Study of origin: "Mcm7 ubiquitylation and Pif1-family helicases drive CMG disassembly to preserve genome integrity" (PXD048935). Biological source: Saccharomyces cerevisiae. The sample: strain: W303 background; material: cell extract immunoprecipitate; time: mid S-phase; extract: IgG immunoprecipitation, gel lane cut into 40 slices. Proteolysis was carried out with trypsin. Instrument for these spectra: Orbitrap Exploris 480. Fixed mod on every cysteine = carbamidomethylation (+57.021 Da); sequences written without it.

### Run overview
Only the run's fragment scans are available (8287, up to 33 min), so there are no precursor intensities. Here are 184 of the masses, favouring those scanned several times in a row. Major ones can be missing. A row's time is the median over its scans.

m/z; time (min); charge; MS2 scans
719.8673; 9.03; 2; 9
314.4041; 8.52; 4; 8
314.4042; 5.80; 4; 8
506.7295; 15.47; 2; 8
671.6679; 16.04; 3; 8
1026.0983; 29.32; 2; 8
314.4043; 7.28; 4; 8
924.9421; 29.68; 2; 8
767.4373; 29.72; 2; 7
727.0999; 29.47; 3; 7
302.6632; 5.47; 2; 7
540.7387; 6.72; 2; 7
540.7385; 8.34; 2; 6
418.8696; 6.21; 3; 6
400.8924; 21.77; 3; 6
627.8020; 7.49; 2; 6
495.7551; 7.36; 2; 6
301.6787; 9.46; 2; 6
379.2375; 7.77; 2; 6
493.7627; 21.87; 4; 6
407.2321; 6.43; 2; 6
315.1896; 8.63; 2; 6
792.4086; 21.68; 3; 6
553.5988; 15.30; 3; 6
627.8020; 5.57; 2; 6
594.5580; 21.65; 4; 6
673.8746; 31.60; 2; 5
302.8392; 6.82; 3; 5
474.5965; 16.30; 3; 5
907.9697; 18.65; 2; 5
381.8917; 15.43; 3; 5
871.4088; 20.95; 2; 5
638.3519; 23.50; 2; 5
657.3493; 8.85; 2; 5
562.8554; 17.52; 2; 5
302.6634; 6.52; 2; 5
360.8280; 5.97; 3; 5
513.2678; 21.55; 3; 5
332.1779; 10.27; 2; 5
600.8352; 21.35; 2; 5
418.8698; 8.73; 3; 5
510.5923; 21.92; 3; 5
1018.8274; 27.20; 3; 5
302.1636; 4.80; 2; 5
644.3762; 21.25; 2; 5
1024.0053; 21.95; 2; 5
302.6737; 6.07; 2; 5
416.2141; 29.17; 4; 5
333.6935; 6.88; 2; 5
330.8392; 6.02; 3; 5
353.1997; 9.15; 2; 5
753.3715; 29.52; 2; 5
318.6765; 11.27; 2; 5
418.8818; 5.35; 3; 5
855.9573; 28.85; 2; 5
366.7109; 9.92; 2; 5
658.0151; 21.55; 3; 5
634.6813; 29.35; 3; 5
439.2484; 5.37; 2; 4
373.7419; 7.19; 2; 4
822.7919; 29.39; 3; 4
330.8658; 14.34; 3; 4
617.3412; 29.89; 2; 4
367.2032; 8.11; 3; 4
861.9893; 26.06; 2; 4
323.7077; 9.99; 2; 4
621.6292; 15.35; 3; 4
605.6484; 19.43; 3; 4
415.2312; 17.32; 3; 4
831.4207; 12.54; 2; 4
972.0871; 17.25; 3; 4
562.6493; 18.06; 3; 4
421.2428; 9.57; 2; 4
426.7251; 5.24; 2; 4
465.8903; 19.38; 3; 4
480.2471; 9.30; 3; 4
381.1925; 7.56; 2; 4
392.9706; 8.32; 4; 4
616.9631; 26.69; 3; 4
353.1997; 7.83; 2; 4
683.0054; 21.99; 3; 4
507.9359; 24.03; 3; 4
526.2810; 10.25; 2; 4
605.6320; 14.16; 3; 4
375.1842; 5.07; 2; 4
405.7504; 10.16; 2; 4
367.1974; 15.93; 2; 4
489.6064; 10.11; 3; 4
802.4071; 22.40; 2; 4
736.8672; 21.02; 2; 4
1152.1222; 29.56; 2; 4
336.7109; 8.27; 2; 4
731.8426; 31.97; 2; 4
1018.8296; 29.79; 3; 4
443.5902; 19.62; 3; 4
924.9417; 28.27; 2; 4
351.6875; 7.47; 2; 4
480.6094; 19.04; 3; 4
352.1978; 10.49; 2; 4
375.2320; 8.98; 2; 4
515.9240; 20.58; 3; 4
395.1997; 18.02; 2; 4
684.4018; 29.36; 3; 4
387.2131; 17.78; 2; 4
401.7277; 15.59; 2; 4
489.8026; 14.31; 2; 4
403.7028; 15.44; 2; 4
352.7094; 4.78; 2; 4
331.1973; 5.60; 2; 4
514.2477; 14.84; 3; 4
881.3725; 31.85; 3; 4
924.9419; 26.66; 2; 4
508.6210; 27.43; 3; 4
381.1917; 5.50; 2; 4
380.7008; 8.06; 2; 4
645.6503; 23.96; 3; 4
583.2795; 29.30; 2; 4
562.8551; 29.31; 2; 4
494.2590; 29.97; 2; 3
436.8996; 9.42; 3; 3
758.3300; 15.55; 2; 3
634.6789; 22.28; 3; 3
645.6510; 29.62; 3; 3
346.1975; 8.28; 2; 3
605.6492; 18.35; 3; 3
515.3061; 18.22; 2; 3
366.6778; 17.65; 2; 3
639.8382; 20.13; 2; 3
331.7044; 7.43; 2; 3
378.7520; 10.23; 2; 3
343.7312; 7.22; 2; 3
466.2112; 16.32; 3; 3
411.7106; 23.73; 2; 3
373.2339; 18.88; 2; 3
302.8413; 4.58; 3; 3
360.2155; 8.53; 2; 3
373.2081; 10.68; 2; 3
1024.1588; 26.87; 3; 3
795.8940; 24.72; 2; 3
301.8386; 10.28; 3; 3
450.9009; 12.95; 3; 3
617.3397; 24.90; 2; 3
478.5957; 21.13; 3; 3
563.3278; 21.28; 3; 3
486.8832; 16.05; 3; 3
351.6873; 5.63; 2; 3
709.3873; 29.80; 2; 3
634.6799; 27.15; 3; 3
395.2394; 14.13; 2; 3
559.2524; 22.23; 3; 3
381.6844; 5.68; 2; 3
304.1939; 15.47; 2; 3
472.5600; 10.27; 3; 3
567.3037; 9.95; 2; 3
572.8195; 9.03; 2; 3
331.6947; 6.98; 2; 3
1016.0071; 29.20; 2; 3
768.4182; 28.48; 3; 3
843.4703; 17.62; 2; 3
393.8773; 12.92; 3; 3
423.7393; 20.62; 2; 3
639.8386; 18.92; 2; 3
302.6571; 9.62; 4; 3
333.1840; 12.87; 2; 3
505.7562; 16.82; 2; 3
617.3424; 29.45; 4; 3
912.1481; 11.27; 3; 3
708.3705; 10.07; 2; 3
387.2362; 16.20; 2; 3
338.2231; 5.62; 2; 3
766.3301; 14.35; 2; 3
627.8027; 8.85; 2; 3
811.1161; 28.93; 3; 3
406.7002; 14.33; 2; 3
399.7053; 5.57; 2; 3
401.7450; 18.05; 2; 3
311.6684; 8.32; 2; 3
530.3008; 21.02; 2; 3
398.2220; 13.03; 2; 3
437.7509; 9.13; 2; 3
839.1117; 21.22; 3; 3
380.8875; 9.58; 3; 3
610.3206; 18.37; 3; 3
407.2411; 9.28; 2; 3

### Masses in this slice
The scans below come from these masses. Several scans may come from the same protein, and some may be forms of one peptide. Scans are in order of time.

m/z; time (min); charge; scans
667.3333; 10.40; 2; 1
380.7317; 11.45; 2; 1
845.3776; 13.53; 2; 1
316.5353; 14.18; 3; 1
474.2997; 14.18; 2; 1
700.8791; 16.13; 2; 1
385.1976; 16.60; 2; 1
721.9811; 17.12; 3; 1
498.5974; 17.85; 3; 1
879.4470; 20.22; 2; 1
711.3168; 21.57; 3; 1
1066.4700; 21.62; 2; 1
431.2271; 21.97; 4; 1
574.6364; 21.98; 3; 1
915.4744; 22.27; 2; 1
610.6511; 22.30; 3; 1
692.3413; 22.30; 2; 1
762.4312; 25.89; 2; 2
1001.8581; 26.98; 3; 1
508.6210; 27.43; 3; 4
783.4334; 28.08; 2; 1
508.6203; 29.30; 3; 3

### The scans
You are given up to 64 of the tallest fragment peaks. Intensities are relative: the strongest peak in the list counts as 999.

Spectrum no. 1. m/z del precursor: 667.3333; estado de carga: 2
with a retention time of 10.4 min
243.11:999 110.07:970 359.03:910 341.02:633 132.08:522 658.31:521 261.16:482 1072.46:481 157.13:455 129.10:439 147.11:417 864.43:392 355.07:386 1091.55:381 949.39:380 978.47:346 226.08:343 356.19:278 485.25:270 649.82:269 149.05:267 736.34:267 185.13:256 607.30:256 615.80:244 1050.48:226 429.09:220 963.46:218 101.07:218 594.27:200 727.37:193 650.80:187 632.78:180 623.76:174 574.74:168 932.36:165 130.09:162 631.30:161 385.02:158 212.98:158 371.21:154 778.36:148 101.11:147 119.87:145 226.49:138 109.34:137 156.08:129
Marked peaks:
* 101.07 = immonium Q
* 101.11 = immonium K
* 110.07 = immonium H
* 129.10 = y1-H2O
* 130.09 = y1-NH3
* 147.11 = y1
* 226.08 = b2-NH3
* 243.11 = b2
* 356.19 = b3
* 371.21 = y3
* 485.25 = y4
* 607.30 = b5
* 727.37 = y6
* 736.34 = b6
* 864.43 = y7
* 963.46 = b8
* 978.47 = y8
* 1050.48 = b9
* 1091.55 = y9
Best candidate: NQLNHEINSHK
P(correct): 99%
Competing matches: -
Protein: Enhancer of polycomb-like protein 1 (EPL1, P43572)

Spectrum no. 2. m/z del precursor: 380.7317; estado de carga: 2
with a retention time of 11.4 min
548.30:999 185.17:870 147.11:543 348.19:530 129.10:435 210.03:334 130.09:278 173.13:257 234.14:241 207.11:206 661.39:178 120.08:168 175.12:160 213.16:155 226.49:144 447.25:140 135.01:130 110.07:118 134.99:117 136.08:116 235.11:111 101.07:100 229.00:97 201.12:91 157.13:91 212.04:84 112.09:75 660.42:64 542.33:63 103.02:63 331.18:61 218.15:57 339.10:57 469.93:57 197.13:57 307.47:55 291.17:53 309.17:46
Marked peaks:
* 129.10 = y1-H2O
* 130.09 = y1-NH3
* 147.11 = y1
* 173.13 = int. TV-CO
* 185.17 = a2
* 201.12 = int. TV
* 213.16 = b2
* 234.14 = y2
* 291.17 = y3
* 348.19 = y4
* 447.25 = y5
* 548.30 = y6
* 661.39 = y7
Best candidate: VITVGGSK
P(correct): 99%
Competing matches: -
Protein: Uncharacterized RNA-binding protein YGR250C (YGR250C, P53316)

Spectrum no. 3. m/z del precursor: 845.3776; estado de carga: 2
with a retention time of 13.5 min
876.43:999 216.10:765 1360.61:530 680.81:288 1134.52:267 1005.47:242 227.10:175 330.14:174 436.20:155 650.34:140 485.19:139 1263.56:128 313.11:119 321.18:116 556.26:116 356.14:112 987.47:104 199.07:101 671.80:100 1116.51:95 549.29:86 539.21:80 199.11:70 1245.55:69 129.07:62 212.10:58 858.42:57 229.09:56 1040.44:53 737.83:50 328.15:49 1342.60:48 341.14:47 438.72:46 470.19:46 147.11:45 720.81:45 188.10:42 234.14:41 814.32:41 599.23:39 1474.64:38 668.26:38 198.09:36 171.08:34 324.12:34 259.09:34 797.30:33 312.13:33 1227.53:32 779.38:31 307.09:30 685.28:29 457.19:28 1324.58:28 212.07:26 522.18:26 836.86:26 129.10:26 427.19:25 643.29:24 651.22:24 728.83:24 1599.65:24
Marked peaks:
* 129.10 = y1-H2O
* 147.11 = y1
* 188.10 = a2
* 198.09 = b2-H2O
* 199.07 = b2-NH3
* 199.11 = int. PE-CO
* 212.10 = int. NP
* 216.10 = b2
* 227.10 = int. PE
* 229.09 = int. NN
* 234.14 = y2
* 259.09 = int. EE
* 312.13 = b3-H2O
* 313.11 = b3-NH3
* 321.18 = y3
* 328.15 = int. PET
* 330.14 = b3
* 341.14 = int. NPE
* 356.14 = int. PEE
* 427.19 = b4
* 436.20 = y4
* 438.72 = y8^2+
* 457.19 = int. EPET
* 470.19 = int. NPEE
* 485.19 = int. PEEE
* 539.21 = b5-NH3
* 549.29 = y5
* 556.26 = int. PETLD
* 643.29 = int. PETLDS
* 650.34 = y6
* 668.26 = b6-NH3
* 671.80 = y12-H2O^2+
* 680.81 = y12^2+
* 685.28 = b6
* 728.83 = y13-H2O^2+
* 737.83 = y13^2+
* 779.38 = y7
* 797.30 = b7-NH3
* 814.32 = b7
* 836.86 = prec-NH3^2+
* 858.42 = y8-H2O
* 876.43 = y8
* 987.47 = y9-H2O
* 1005.47 = y9
* 1116.51 = y10-H2O
* 1134.52 = y10
* 1245.55 = y11-H2O
* 1263.56 = y11
* 1342.60 = y12-H2O
* 1360.61 = y12
Best candidate: TNNPEEEPETLDSSK
P(correct): 99%
Competing matches: -
Protein: DNA polymerase alpha-binding protein (CTF4, Q01454)

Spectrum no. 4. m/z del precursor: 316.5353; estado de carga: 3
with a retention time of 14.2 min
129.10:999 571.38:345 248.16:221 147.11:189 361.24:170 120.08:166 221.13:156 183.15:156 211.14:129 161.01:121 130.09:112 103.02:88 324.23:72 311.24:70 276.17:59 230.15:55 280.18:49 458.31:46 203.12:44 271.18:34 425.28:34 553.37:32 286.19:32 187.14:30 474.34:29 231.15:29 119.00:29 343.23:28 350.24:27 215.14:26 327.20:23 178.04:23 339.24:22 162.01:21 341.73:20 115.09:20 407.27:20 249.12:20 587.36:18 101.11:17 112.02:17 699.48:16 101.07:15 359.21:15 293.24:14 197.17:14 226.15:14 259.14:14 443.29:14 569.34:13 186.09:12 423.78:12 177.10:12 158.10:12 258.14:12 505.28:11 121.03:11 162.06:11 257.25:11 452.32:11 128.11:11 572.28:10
Marked peaks:
* 101.11 = immonium K
* 120.08 = immonium F
* 129.10 = y1-H2O
* 130.09 = y1-NH3
* 147.11 = y1
* 183.15 = int. PI-CO
* 187.14 = int. LT-CO
* 211.14 = int. PI
* 215.14 = int. LT
* 221.13 = a2
* 226.15 = int. KP
* 230.15 = y2-H2O
* 248.16 = y2
* 249.12 = b2
* 276.17 = int. FK
* 286.19 = y5^2+
* 324.23 = int. PIL
* 339.24 = int. KPI
* 341.73 = y6-NH3^2+
* 343.23 = y3-H2O
* 350.24 = y6^2+
* 359.21 = b3-H2O
* 361.24 = y3
* 423.78 = y7^2+
* 425.28 = int. PILT
* 452.32 = int. KPIL
* 553.37 = y5-H2O
* 569.34 = b5-H2O
* 571.38 = y5
* 587.36 = b5
* 699.48 = y6
Best candidate: TFKPILTK
P(correct): 99%
Competing matches: -
Protein: DNA replication licensing factor MCM6 (MCM6, P53091)

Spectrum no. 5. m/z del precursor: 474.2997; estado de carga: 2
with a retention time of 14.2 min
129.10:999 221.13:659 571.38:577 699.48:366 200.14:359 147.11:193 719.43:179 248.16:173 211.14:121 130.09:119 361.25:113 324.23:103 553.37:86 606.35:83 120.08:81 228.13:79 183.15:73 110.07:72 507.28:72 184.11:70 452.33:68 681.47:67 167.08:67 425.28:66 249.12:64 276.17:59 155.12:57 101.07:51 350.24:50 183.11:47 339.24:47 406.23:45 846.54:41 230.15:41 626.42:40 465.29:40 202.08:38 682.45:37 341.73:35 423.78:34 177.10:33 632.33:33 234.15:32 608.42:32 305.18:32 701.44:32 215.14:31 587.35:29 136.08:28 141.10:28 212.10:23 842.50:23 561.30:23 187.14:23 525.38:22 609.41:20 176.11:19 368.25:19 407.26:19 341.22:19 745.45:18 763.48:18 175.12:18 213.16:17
Same neutral mass as scan 4, at another charge and at about the same time. The peaks in common include scan 4's b5, y1, y2, y3, y5, y6, y6^2+ and y7^2+.
Marked peaks:
* 120.08 = immonium F
* 129.10 = y1-H2O
* 130.09 = y1-NH3
* 147.11 = y1
* 183.15 = int. PI-CO
* 187.14 = int. LT-CO
* 211.14 = int. PI
* 215.14 = int. LT
* 221.13 = a2
* 230.15 = y2-H2O
* 248.16 = y2
* 249.12 = b2
* 276.17 = int. FK
* 324.23 = int. PIL
* 339.24 = int. KPI
* 341.73 = y6-NH3^2+
* 350.24 = y6^2+
* 361.25 = y3
* 423.78 = y7^2+
* 425.28 = int. PILT
* 452.33 = int. KPIL
* 553.37 = y5-H2O
* 571.38 = y5
* 587.35 = b5
* 681.47 = y6-H2O
* 682.45 = y6-NH3
* 699.48 = y6
* 846.54 = y7
Best candidate: TFKPILTK
P(correct): 99%
Competing matches: -
Protein: DNA replication licensing factor MCM6 (MCM6, P53091)

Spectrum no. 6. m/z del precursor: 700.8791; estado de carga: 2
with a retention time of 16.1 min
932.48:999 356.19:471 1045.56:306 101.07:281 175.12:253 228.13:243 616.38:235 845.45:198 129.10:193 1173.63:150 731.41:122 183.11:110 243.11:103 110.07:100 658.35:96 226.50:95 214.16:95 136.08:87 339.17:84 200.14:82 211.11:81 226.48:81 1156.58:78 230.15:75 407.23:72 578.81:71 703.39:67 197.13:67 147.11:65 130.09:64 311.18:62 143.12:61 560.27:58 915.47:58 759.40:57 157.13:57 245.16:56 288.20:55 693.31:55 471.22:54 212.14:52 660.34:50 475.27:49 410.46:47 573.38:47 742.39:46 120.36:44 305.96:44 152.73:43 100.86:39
Marked peaks:
* 101.07 = immonium Q
* 175.12 = y1
* 200.14 = a2
* 211.11 = b2-NH3
* 228.13 = b2
* 243.11 = int. NQ
* 288.20 = y2
* 339.17 = b3-NH3
* 356.19 = b3
* 616.38 = y5
* 731.41 = y6
* 845.45 = y7
* 932.48 = y8
* 1045.56 = y9
* 1173.63 = y10
Best candidate: LNQISNDTQVIR
P(correct): 99%
Competing matches: -
Protein: Enhancer of polycomb-like protein 1 (EPL1, P43572)

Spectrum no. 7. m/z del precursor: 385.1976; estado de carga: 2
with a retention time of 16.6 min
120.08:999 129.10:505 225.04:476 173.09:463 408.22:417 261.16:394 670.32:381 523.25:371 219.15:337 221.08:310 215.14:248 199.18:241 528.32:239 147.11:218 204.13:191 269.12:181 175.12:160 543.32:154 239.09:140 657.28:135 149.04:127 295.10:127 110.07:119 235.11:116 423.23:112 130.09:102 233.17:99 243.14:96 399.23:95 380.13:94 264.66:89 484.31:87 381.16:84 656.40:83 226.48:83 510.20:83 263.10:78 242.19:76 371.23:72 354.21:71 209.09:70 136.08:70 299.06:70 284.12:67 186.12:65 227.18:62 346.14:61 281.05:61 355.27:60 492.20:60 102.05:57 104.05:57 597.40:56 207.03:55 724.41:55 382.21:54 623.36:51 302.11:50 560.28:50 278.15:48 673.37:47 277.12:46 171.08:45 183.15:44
Marked peaks:
* 120.08 = immonium F
* 129.10 = y1-H2O
* 130.09 = y1-NH3
* 147.11 = y1
* 186.12 = y2-H2O
* 204.13 = y2
* 219.15 = a2
* 261.16 = y3
* 408.22 = y4
* 523.25 = y5
* 670.32 = y6
Best candidate: VFDFGGK
P(correct): 99%
Competing matches: -
Protein: DNA polymerase alpha-binding protein (CTF4, Q01454)

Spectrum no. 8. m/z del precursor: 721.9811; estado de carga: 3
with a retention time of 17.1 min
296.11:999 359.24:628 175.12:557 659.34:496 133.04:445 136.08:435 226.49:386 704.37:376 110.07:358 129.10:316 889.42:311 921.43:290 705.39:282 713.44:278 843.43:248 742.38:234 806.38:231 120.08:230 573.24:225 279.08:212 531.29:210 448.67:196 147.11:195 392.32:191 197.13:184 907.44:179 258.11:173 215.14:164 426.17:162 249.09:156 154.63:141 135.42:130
Marked peaks:
* 110.07 = immonium H
* 120.08 = immonium F
* 133.04 = a1
* 136.08 = immonium Y
* 175.12 = y1
* 249.09 = int. M[Oxidation]T
* 296.11 = a2
* 359.24 = y3
* 426.17 = int. SNSH
* 448.67 = b7^2+
* 531.29 = y5
* 659.34 = y6
* 742.38 = y7-CH4SO
* 806.38 = y7
* 843.43 = y8-CH4SO
* 889.42 = y8-H2O
* 907.44 = y8
Best candidate: CYSNSHFLM[Oxidation]TTM[Oxidation]QGDALR
P(correct): 90%
Competing matches: -
Protein: DNA polymerase alpha-binding protein (CTF4, Q01454)

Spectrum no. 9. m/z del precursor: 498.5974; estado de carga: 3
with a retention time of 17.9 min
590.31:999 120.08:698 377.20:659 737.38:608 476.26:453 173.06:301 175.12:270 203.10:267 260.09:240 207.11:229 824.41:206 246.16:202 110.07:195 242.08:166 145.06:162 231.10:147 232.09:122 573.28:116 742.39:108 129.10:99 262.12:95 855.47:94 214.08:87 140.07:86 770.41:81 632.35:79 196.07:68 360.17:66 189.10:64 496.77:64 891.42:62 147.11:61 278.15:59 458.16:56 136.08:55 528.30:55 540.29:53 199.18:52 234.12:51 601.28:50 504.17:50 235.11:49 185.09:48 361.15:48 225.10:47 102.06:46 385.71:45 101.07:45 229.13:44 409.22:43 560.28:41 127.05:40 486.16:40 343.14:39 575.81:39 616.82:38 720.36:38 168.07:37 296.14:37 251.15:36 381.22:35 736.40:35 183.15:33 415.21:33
Marked peaks:
* 102.06 = immonium E
* 110.07 = immonium H
* 129.10 = y1-H2O
* 147.11 = y1
* 203.10 = a2
* 231.10 = b2
* 278.15 = y2
* 496.77 = y8^2+
* 528.30 = y4
* 540.29 = b10^2+
* 575.81 = y10^2+
* 632.35 = y11^2+
* 742.39 = y6
* 855.47 = y7
Best candidate: TELASHIVDLHMK
P(correct): 90%
Competing matches: -
Protein: DNA replication licensing factor MCM6 (MCM6, P53091)

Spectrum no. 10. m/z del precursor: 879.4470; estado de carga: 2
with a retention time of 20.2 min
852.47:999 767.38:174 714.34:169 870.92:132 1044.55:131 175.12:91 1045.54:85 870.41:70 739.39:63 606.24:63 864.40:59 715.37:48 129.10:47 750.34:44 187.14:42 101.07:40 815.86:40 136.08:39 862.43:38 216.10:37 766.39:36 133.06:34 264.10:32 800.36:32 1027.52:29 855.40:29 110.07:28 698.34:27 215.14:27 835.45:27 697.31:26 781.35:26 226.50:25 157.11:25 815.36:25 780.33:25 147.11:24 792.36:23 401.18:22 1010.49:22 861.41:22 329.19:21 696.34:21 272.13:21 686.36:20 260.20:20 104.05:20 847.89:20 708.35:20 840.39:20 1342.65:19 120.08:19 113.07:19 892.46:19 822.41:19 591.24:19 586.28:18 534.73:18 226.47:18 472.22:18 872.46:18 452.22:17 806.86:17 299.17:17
Marked peaks:
* 101.07 = immonium Q
* 120.08 = immonium F
* 157.11 = y1-H2O
* 175.12 = y1
* 272.13 = b2
* 401.18 = b3
* 472.22 = b4
* 686.36 = y6-NH3
* 696.34 = b6-H2O
* 697.31 = b6-NH3
* 714.34 = b6
* 1027.52 = y9-NH3
* 1044.55 = y9
Best candidate: RDEAIEPPFSAEQLR
P(correct): 90%
Competing matches: -
Protein: DNA replication licensing factor MCM6 (MCM6, P53091)

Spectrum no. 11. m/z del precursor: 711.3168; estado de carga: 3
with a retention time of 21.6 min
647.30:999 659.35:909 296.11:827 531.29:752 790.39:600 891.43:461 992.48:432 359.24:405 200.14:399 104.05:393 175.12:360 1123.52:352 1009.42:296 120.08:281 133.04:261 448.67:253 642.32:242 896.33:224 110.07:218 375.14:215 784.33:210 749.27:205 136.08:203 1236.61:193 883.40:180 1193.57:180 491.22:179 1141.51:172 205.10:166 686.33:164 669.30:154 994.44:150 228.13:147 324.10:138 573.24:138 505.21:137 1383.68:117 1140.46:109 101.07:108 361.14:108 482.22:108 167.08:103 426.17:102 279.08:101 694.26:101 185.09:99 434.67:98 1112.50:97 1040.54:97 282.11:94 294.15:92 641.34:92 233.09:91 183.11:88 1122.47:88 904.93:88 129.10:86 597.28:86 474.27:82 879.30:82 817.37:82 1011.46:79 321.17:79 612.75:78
Compared with scan 8, the neutral mass is about 31.99 Da lighter. Recurring here: scan 8's b7^2+, y1, y3, y5 and y6.
Marked peaks:
* 101.07 = immonium Q
* 104.05 = immonium M
* 110.07 = immonium H
* 120.08 = immonium F
* 133.04 = a1
* 136.08 = immonium Y
* 175.12 = y1
* 233.09 = int. MT
* 296.11 = a2
* 321.17 = y6-H2O^2+
* 324.10 = b2
* 359.24 = y3
* 375.14 = b6^2+
* 426.17 = int. SNSH
* 448.67 = b7^2+
* 474.27 = y4
* 505.21 = b8^2+
* 531.29 = y5
* 612.75 = b10-NH3^2+
* 641.34 = y6-H2O
* 642.32 = y6-NH3
* 659.35 = y6
* 749.27 = b6
* 790.39 = y7
* 879.30 = b7-NH3
* 891.43 = y8
* 896.33 = b7
* 904.93 = y16^2+
* 992.48 = y9
* 1009.42 = b8
* 1123.52 = y10
* 1140.46 = b9
* 1236.61 = y11
* 1383.68 = y12
Best candidate: CYSNSHFLMTTMQGDALR
P(correct): 99%
Competing matches: -
Protein: DNA polymerase alpha-binding protein (CTF4, Q01454)

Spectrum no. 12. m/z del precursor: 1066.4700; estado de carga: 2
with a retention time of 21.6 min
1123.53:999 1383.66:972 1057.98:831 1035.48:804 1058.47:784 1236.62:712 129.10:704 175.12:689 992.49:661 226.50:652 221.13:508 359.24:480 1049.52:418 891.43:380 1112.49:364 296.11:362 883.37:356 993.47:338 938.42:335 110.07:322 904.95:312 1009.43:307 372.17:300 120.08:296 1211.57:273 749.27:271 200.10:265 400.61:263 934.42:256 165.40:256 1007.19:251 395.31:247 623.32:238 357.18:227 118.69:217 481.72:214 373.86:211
Same neutral mass as scan 11, at another charge and at about the same time. Shared peaks include scan 11's b8, y1, y3, y8, y9, y10, y11 and y12.
Marked peaks:
* 110.07 = immonium H
* 120.08 = immonium F
* 175.12 = y1
* 296.11 = a2
* 357.18 = int. GDAL
* 359.24 = y3
* 749.27 = b6
* 891.43 = y8
* 992.49 = y9
* 1009.43 = b8
* 1057.98 = prec-NH3^2+
* 1123.53 = y10
* 1236.62 = y11
* 1383.66 = y12
Best candidate: CYSNSHFLMTTMQGDALR
P(correct): 90%
Competing matches: -
Protein: DNA polymerase alpha-binding protein (CTF4, Q01454)

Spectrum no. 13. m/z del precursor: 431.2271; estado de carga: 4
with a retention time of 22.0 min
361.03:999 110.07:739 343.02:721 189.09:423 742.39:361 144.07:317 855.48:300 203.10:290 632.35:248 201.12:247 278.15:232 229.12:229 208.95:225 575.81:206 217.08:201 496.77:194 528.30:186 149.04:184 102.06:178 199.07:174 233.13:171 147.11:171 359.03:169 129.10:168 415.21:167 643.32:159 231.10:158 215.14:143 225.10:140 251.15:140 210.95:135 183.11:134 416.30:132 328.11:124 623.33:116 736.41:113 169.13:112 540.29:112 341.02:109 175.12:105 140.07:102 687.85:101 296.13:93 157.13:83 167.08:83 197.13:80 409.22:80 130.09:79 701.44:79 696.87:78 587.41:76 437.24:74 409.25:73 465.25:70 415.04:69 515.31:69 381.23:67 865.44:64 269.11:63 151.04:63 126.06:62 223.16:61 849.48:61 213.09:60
Compared with scan 9, this peptide measures about 228.11 Da heavier. Shared peaks include scan 9's y1, y2, y4, y6, y7, y8^2+, y10^2+ and y11^2+.
Marked peaks:
* 102.06 = immonium E
* 110.07 = immonium H
* 129.10 = y1-H2O
* 130.09 = y1-NH3
* 147.11 = y1
* 201.12 = a2
* 229.12 = b2
* 278.15 = y2
* 296.13 = int. ASH
* 415.21 = y3
* 465.25 = int. HIVD
* 496.77 = y8^2+
* 528.30 = y4
* 540.29 = b10^2+
* 575.81 = y10^2+
* 632.35 = y11^2+
* 643.32 = b6
* 696.87 = y12^2+
* 742.39 = y6
* 855.48 = y7
Best candidate: IDTELASHIVDLHMK
P(correct): 99%
Competing matches: -
Protein: DNA replication licensing factor MCM6 (MCM6, P53091)

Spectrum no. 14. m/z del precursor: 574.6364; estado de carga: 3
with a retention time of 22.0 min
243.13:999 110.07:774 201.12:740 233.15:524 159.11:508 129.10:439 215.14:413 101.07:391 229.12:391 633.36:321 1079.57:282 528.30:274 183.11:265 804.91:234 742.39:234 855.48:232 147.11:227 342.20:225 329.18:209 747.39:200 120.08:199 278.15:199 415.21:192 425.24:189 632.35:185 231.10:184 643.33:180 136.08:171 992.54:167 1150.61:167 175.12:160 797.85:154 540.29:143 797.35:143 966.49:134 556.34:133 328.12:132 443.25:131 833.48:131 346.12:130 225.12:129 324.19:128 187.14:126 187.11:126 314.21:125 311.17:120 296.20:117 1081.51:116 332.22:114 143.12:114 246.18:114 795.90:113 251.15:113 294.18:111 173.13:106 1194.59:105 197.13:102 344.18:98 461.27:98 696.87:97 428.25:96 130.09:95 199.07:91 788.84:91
Same neutral mass as scan 13, at another charge and at about the same time. Shared peaks include scan 13's y1, y2, y3, y4, y6, y7, y11^2+ and y12^2+.
Marked peaks:
* 110.07 = immonium H
* 129.10 = y1-H2O
* 130.09 = y1-NH3
* 147.11 = y1
* 201.12 = a2
* 229.12 = b2
* 278.15 = y2
* 328.12 = int. DTE-H2O
* 344.18 = int. TEL
* 346.12 = int. DTE
* 415.21 = y3
* 428.25 = y7^2+
* 528.30 = y4
* 540.29 = b10^2+
* 632.35 = y11^2+
* 643.33 = b6
* 696.87 = y12^2+
* 742.39 = y6
* 747.39 = y13^2+
* 795.90 = y14-H2O^2+
* 804.91 = y14^2+
* 855.48 = y7
* 992.54 = y8
* 1079.57 = b10
* 1150.61 = y10
* 1194.59 = b11
Best candidate: IDTELASHIVDLHMK
P(correct): 99%
Competing matches: -
Protein: DNA replication licensing factor MCM6 (MCM6, P53091)

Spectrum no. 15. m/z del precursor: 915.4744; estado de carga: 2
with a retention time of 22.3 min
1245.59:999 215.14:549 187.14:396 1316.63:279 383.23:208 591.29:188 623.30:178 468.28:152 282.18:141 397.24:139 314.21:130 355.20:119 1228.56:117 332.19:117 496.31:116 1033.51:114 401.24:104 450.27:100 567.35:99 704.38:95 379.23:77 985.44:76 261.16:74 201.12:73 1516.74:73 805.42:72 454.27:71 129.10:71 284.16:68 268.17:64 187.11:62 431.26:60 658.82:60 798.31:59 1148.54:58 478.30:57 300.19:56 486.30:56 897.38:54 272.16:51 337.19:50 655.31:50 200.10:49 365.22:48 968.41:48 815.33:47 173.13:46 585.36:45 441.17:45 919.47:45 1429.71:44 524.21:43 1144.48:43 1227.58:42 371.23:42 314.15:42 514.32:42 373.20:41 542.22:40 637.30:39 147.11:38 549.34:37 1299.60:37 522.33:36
Marked peaks:
* 129.10 = y1-H2O
* 147.11 = y1
* 173.13 = int. SL-CO
* 187.14 = a2
* 201.12 = int. SL
* 215.14 = b2
* 261.16 = y2
* 272.16 = int. SLA
* 282.18 = int. LAP
* 300.19 = int. LVS
* 314.21 = b3
* 332.19 = y3
* 371.23 = int. VSLA
* 383.23 = b4-H2O
* 401.24 = b4
* 431.26 = y4
* 441.17 = int. PDNN
* 496.31 = b5-H2O
* 514.32 = b5
* 542.22 = int. PDNNT
* 567.35 = b6-H2O
* 585.36 = b6
* 591.29 = y5
* 623.30 = y11^2+
* 655.31 = int. PDNNTL
* 658.82 = y12^2+
* 704.38 = y6
* 805.42 = y7
* 919.47 = y8
* 1033.51 = y9
* 1148.54 = y10
* 1227.58 = y11-H2O
* 1228.56 = y11-NH3
* 1245.59 = y11
* 1299.60 = y12-NH3
* 1316.63 = y12
* 1429.71 = y13
* 1516.74 = y14
Best candidate: TLVSLAPDNNTLCVANK
P(correct): 99%
Competing matches: -
Protein: DNA polymerase alpha-binding protein (CTF4, Q01454)

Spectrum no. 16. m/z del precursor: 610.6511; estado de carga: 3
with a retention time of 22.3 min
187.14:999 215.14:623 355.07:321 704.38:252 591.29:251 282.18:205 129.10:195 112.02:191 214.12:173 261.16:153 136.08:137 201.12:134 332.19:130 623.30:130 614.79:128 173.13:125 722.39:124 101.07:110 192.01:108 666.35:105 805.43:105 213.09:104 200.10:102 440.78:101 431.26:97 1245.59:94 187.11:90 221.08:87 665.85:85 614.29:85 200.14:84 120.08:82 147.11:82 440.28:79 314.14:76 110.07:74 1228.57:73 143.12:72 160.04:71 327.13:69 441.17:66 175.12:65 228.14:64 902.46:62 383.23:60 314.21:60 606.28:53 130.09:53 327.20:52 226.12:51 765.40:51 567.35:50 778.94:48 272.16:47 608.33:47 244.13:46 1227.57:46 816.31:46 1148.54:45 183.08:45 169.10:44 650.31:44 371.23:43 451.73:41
Same neutral mass as scan 15, in a different charge state and at about the same time. Shared peaks include that scan's y3, y4, y5, y6, y7, y10, y11 and y11^2+.
Marked peaks:
* 129.10 = y1-H2O
* 130.09 = y1-NH3
* 147.11 = y1
* 169.10 = int. AP
* 173.13 = int. SL-CO
* 187.11 = int. VS
* 187.14 = a2
* 201.12 = int. SL
* 213.09 = int. PD
* 215.14 = b2
* 244.13 = y2-NH3
* 261.16 = y2
* 272.16 = int. SLA
* 282.18 = int. LAP
* 314.21 = b3
* 327.13 = int. PDN
* 332.19 = y3
* 371.23 = int. VSLA
* 383.23 = b4-H2O
* 431.26 = y4
* 441.17 = int. PDNN
* 567.35 = b6-H2O
* 591.29 = y5
* 614.29 = y11-H2O^2+
* 614.79 = y11-NH3^2+
* 623.30 = y11^2+
* 704.38 = y6
* 805.43 = y7
* 1148.54 = y10
* 1227.57 = y11-H2O
* 1228.57 = y11-NH3
* 1245.59 = y11
Best candidate: TLVSLAPDNNTLCVANK
P(correct): 99%
Competing matches: -
Protein: DNA polymerase alpha-binding protein (CTF4, Q01454)

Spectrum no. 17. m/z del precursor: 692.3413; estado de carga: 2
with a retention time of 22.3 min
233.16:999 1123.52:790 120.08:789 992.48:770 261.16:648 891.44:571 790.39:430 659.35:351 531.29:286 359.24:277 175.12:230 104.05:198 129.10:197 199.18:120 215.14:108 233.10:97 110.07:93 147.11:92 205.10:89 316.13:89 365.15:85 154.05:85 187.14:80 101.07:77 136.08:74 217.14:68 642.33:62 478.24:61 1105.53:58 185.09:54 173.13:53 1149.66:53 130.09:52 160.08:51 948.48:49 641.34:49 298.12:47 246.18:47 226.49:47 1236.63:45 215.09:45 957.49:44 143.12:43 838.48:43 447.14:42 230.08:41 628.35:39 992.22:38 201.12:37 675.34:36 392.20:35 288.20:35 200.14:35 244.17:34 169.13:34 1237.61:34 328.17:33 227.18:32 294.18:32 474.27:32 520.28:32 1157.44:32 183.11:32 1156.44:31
Relative to scan 12, this peptide measures about 748.26 Da lighter. Recurring here: that scan's y1, y3, y8, y9 and y10.
Marked peaks:
* 101.07 = immonium Q
* 104.05 = immonium M
* 120.08 = immonium F
* 175.12 = y1
* 205.10 = int. MT-CO
* 215.09 = int. MT-H2O
* 233.10 = int. MT
* 233.16 = a2
* 261.16 = b2
* 288.20 = y2
* 359.24 = y3
* 392.20 = b3
* 474.27 = y4
* 531.29 = y5
* 641.34 = y6-H2O
* 659.35 = y6
* 790.39 = y7
* 891.44 = y8
* 992.48 = y9
* 1123.52 = y10
Best candidate: FLMTTMQGDALR
P(correct): 99%
Competing matches: -
Protein: DNA polymerase alpha-binding protein (CTF4, Q01454)

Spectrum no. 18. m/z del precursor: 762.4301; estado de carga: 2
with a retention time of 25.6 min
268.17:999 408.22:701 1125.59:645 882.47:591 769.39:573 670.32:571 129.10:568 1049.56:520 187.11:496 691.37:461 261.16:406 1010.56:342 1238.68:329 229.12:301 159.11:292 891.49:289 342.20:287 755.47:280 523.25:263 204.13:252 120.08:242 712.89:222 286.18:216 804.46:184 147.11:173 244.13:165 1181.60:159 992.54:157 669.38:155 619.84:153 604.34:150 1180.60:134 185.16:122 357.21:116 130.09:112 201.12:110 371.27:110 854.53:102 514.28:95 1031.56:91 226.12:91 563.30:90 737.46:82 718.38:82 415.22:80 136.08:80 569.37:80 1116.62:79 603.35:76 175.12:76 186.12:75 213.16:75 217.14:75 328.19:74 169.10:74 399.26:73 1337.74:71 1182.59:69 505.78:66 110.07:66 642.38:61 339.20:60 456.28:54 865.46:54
Relative to scan 7, the neutral mass is about 754.47 Da heavier. Recurring here: scan 7's y1, y2, y3, y4, y5 and y6.
Marked peaks:
* 120.08 = immonium F
* 129.10 = y1-H2O
* 130.09 = y1-NH3
* 147.11 = y1
* 159.11 = a2
* 169.10 = b2-H2O
* 185.16 = int. VI-CO
* 186.12 = y2-H2O
* 187.11 = b2
* 204.13 = y2
* 213.16 = int. VI
* 244.13 = y3-NH3
* 261.16 = y3
* 268.17 = b3-H2O
* 286.18 = b3
* 328.19 = int. VID
* 357.21 = int. IDK
* 371.27 = a4
* 399.26 = b4
* 408.22 = y4
* 415.22 = int. SVID
* 456.28 = int. VIDK
* 505.78 = y9^2+
* 514.28 = b5
* 523.25 = y5
* 563.30 = y10^2+
* 619.84 = y11^2+
* 642.38 = b6
* 669.38 = y12^2+
* 670.32 = y6
* 712.89 = y13^2+
* 737.46 = b7-H2O
* 755.47 = b7
* 769.39 = y7
* 854.53 = b8
* 882.47 = y8
* 1010.56 = y9
* 1116.62 = b10
* 1125.59 = y10
* 1238.68 = y11
* 1337.74 = y12
Best candidate: VSVIDKLVFDFGGK
P(correct): 99%
Competing matches: -
Protein: DNA polymerase alpha-binding protein (CTF4, Q01454)
Probably mixed in: LDLMGTSISGSALTR, 2+, precursor 761.40. Ions: y1 175.12, b2 229.12, b3 342.20, y6 604.34, y7 691.37, y8 804.46, y9 891.49, y10 992.54, y11 1049.56, y12 1180.60

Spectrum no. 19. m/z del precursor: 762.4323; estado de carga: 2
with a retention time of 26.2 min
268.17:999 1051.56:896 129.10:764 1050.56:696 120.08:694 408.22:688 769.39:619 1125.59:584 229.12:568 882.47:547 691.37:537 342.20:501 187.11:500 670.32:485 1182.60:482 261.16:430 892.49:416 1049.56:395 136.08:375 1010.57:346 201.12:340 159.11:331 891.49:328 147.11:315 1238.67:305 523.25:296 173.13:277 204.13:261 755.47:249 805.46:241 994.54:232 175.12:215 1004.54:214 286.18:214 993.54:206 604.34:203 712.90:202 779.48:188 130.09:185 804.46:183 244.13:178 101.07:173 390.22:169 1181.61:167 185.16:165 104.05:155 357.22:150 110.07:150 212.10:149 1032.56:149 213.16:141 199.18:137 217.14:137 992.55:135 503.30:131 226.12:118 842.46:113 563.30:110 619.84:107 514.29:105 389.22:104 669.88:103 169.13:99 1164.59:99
The same precursor as scan 18. The peaks in common include scan 18's y7, y8, y9, y10, y10^2+, y11, y11^2+ and y13^2+.
Marked peaks:
* 120.08 = immonium F
* 129.10 = y1-H2O
* 130.09 = y1-NH3
* 147.11 = y1
* 159.11 = a2
* 185.16 = int. VI-CO
* 187.11 = b2
* 204.13 = y2
* 213.16 = int. VI
* 244.13 = y3-NH3
* 261.16 = y3
* 268.17 = b3-H2O
* 286.18 = b3
* 408.22 = y4
* 514.29 = b5
* 523.25 = y5
* 563.30 = y10^2+
* 619.84 = y11^2+
* 670.32 = y6
* 712.90 = y13^2+
* 755.47 = b7
* 769.39 = y7
* 882.47 = y8
* 993.54 = y9-NH3
* 994.54 = y9-NH3 iso1
* 1010.57 = y9
* 1125.59 = y10
* 1238.67 = y11
Best candidate: VSVIDKLVFDFGGK
P(correct): 90%
Competing matches: -
Protein: DNA polymerase alpha-binding protein (CTF4, Q01454)
Probably mixed in: LDLMGTSISGSALTR, 2+, precursor 761.40. Ions: y1 175.12, b2 229.12, b3 342.20, y6 604.34, y7 691.37, y8 804.46, y9 891.49, y11 1049.56

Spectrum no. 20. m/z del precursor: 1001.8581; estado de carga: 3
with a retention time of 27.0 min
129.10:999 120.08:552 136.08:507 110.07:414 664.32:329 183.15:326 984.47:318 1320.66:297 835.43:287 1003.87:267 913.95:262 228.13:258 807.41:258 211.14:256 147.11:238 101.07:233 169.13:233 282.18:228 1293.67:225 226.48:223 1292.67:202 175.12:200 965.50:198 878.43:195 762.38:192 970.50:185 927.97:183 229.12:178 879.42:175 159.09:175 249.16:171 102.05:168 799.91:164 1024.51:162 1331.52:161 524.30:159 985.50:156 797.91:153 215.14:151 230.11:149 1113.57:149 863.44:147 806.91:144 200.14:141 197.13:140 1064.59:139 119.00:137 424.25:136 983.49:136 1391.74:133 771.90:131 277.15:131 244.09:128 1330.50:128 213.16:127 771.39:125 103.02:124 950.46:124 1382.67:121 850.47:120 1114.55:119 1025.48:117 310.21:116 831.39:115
Marked peaks:
* 101.07 = immonium Q
* 102.05 = immonium E
* 129.10 = y1-H2O
* 136.08 = immonium Y
* 147.11 = y1
* 159.09 = immonium W
* 424.25 = b4-H2O
* 524.30 = b5-NH3
* 664.32 = b12^2+
* 762.38 = b14-H2O^2+
* 771.39 = b14^2+
* 797.91 = b15-H2O^2+
* 806.91 = b15^2+
* 807.41 = b15^2+ iso1
* 850.47 = y6
* 913.95 = b17^2+
* 965.50 = y7
* 970.50 = b18^2+
* 1064.59 = y8
* 1292.67 = y10
* 1293.67 = y10 iso1
* 1391.74 = y11
Best candidate: KIAEVDREGAEELTAVDIVDWYLLQK
P(correct): 90%
Competing matches: -
Protein: DNA replication licensing factor MCM6 (MCM6, P53091)

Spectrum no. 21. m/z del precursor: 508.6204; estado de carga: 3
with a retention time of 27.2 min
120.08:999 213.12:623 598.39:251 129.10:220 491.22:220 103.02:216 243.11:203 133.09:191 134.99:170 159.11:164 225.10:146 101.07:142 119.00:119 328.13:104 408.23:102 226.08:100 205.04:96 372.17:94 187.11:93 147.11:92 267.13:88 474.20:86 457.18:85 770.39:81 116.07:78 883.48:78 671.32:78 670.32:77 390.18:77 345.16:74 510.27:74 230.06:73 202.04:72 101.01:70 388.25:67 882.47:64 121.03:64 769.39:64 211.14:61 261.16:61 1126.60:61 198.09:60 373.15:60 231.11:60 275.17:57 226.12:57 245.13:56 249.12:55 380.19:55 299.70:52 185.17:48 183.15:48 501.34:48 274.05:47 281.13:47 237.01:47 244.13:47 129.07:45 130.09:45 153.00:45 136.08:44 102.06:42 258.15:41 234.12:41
Same neutral mass as scan 18, at another charge, but 2 min later. Shared peaks include scan 18's b2, y1, y3, y4, y6, y7 and y8.
Marked peaks:
* 120.08 = immonium F
* 129.10 = y1-H2O
* 130.09 = y1-NH3
* 147.11 = y1
* 159.11 = a2
* 187.11 = b2
* 244.13 = y3-NH3
* 261.16 = y3
* 408.23 = y4
* 670.32 = y6
* 769.39 = y7
* 882.47 = y8
Best candidate: VSVIDKLVFDFGGK
P(correct): 99%
Competing matches: -
Protein: DNA polymerase alpha-binding protein (CTF4, Q01454)

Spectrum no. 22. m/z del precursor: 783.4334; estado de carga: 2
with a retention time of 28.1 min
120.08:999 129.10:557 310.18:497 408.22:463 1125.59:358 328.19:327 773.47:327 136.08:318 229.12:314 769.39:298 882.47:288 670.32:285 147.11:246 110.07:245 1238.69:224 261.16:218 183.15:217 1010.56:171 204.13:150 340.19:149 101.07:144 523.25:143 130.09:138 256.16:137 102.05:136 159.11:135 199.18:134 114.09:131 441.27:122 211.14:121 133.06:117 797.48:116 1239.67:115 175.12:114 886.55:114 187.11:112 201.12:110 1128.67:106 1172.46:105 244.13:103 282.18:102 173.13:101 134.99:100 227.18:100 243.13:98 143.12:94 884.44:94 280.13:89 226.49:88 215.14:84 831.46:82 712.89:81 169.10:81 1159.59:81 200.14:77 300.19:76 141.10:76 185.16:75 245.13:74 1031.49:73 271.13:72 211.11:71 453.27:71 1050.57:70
Compared with scan 19, the neutral mass is about 42.00 Da heavier. Recurring here: scan 19's y5, y6, y7, y8, y9, y10, y11 and y13^2+. Moved by the same mass: scan 19's b2 to 229.12, b3 to 328.19, b7 to 797.48.
Marked peaks:
* 114.09 = a1
* 120.08 = immonium F
* 129.10 = y1-H2O
* 130.09 = y1-NH3
* 147.11 = y1
* 187.11 = y2-NH3
* 201.12 = a2
* 204.13 = y2
* 211.11 = b2-H2O
* 229.12 = b2
* 244.13 = y3-NH3
* 261.16 = y3
* 300.19 = a3
* 310.18 = b3-H2O
* 328.19 = b3
* 408.22 = y4
* 441.27 = b4
* 523.25 = y5
* 670.32 = y6
* 712.89 = y13^2+
* 769.39 = y7
* 797.48 = b7
* 882.47 = y8
* 1010.56 = y9
* 1125.59 = y10
* 1238.69 = y11
Best candidate: [Acetyl]-VSVIDKLVFDFGGK
P(correct): 99%
Competing matches: -
Protein: DNA polymerase alpha-binding protein (CTF4, Q01454)

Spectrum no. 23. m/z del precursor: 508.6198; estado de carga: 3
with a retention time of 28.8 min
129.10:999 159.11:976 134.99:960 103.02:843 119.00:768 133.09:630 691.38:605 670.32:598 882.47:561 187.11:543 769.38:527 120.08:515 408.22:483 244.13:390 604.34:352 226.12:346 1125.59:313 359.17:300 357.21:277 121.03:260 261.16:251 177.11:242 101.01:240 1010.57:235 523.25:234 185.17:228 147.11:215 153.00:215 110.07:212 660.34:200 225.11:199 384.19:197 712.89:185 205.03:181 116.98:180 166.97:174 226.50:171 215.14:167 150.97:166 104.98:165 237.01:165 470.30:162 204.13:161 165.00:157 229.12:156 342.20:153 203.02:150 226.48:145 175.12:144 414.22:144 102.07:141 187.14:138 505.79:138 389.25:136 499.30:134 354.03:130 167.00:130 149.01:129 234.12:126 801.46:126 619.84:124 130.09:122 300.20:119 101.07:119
Same precursor as scan 21, but 2 min later. The peaks in common include scan 21's b2, y1, y3, y4, y6, y7 and y8.
Marked peaks:
* 120.08 = immonium F
* 129.10 = y1-H2O
* 130.09 = y1-NH3
* 147.11 = y1
* 159.11 = a2
* 187.11 = b2
* 204.13 = y2
* 244.13 = y3-NH3
* 261.16 = y3
* 357.21 = int. IDK
* 408.22 = y4
* 470.30 = int. IDKL
* 505.79 = y9^2+
* 523.25 = y5
* 619.84 = y11^2+
* 670.32 = y6
* 712.89 = y13^2+
* 769.38 = y7
* 882.47 = y8
* 1010.57 = y9
* 1125.59 = y10
Best candidate: VSVIDKLVFDFGGK
P(correct): 99%
Competing matches: -
Protein: DNA polymerase alpha-binding protein (CTF4, Q01454)

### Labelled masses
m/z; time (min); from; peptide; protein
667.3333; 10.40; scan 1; NQLNHEINSHK; EPL1
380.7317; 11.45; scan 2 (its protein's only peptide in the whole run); VITVGGSK; YGR250C (rests on one peptide)
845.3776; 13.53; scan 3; TNNPEEEPETLDSSK; CTF4
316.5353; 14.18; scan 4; TFKPILTK; MCM6
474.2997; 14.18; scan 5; TFKPILTK; MCM6
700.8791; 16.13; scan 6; LNQISNDTQVIR; EPL1
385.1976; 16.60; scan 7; VFDFGGK; CTF4
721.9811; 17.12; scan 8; CYSNSHFLM[Oxidation]TTM[Oxidation]QGDALR; CTF4
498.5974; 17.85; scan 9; TELASHIVDLHMK; MCM6
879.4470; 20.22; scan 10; RDEAIEPPFSAEQLR; MCM6
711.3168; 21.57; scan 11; CYSNSHFLMTTMQGDALR; CTF4
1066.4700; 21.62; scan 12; CYSNSHFLMTTMQGDALR; CTF4
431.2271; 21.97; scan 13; IDTELASHIVDLHMK; MCM6
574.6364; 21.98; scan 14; IDTELASHIVDLHMK; MCM6
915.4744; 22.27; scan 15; TLVSLAPDNNTLCVANK; CTF4
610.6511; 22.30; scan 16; TLVSLAPDNNTLCVANK; CTF4
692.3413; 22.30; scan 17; FLMTTMQGDALR; CTF4
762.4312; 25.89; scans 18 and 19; VSVIDKLVFDFGGK; CTF4
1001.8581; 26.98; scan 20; KIAEVDREGAEELTAVDIVDWYLLQK; MCM6
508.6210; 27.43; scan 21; VSVIDKLVFDFGGK; CTF4
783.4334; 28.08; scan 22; [Acetyl]-VSVIDKLVFDFGGK; CTF4
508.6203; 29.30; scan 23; VSVIDKLVFDFGGK; CTF4

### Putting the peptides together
- Scans 1 and 6: 2 peptides of Enhancer of polycomb-like protein 1 (EPL1, P43572). These scans cover residues 236-246 and 729-740 of its 832 residues.
- Scans 3, 7, 8, 11, 12, 15, 16, 17, 18, 19, 21, 22 and 23: 6 peptides of DNA polymerase alpha-binding protein (CTF4, Q01454). These scans cover residues 2-32, 41-55 and 62-79 of its 927 residues.
- Scans 4, 5, 9, 10, 13, 14 and 20: 5 peptides of DNA replication licensing factor MCM6 (MCM6, P53091). These scans cover residues 723-752, 760-767 and 919-944 of its 1017 residues.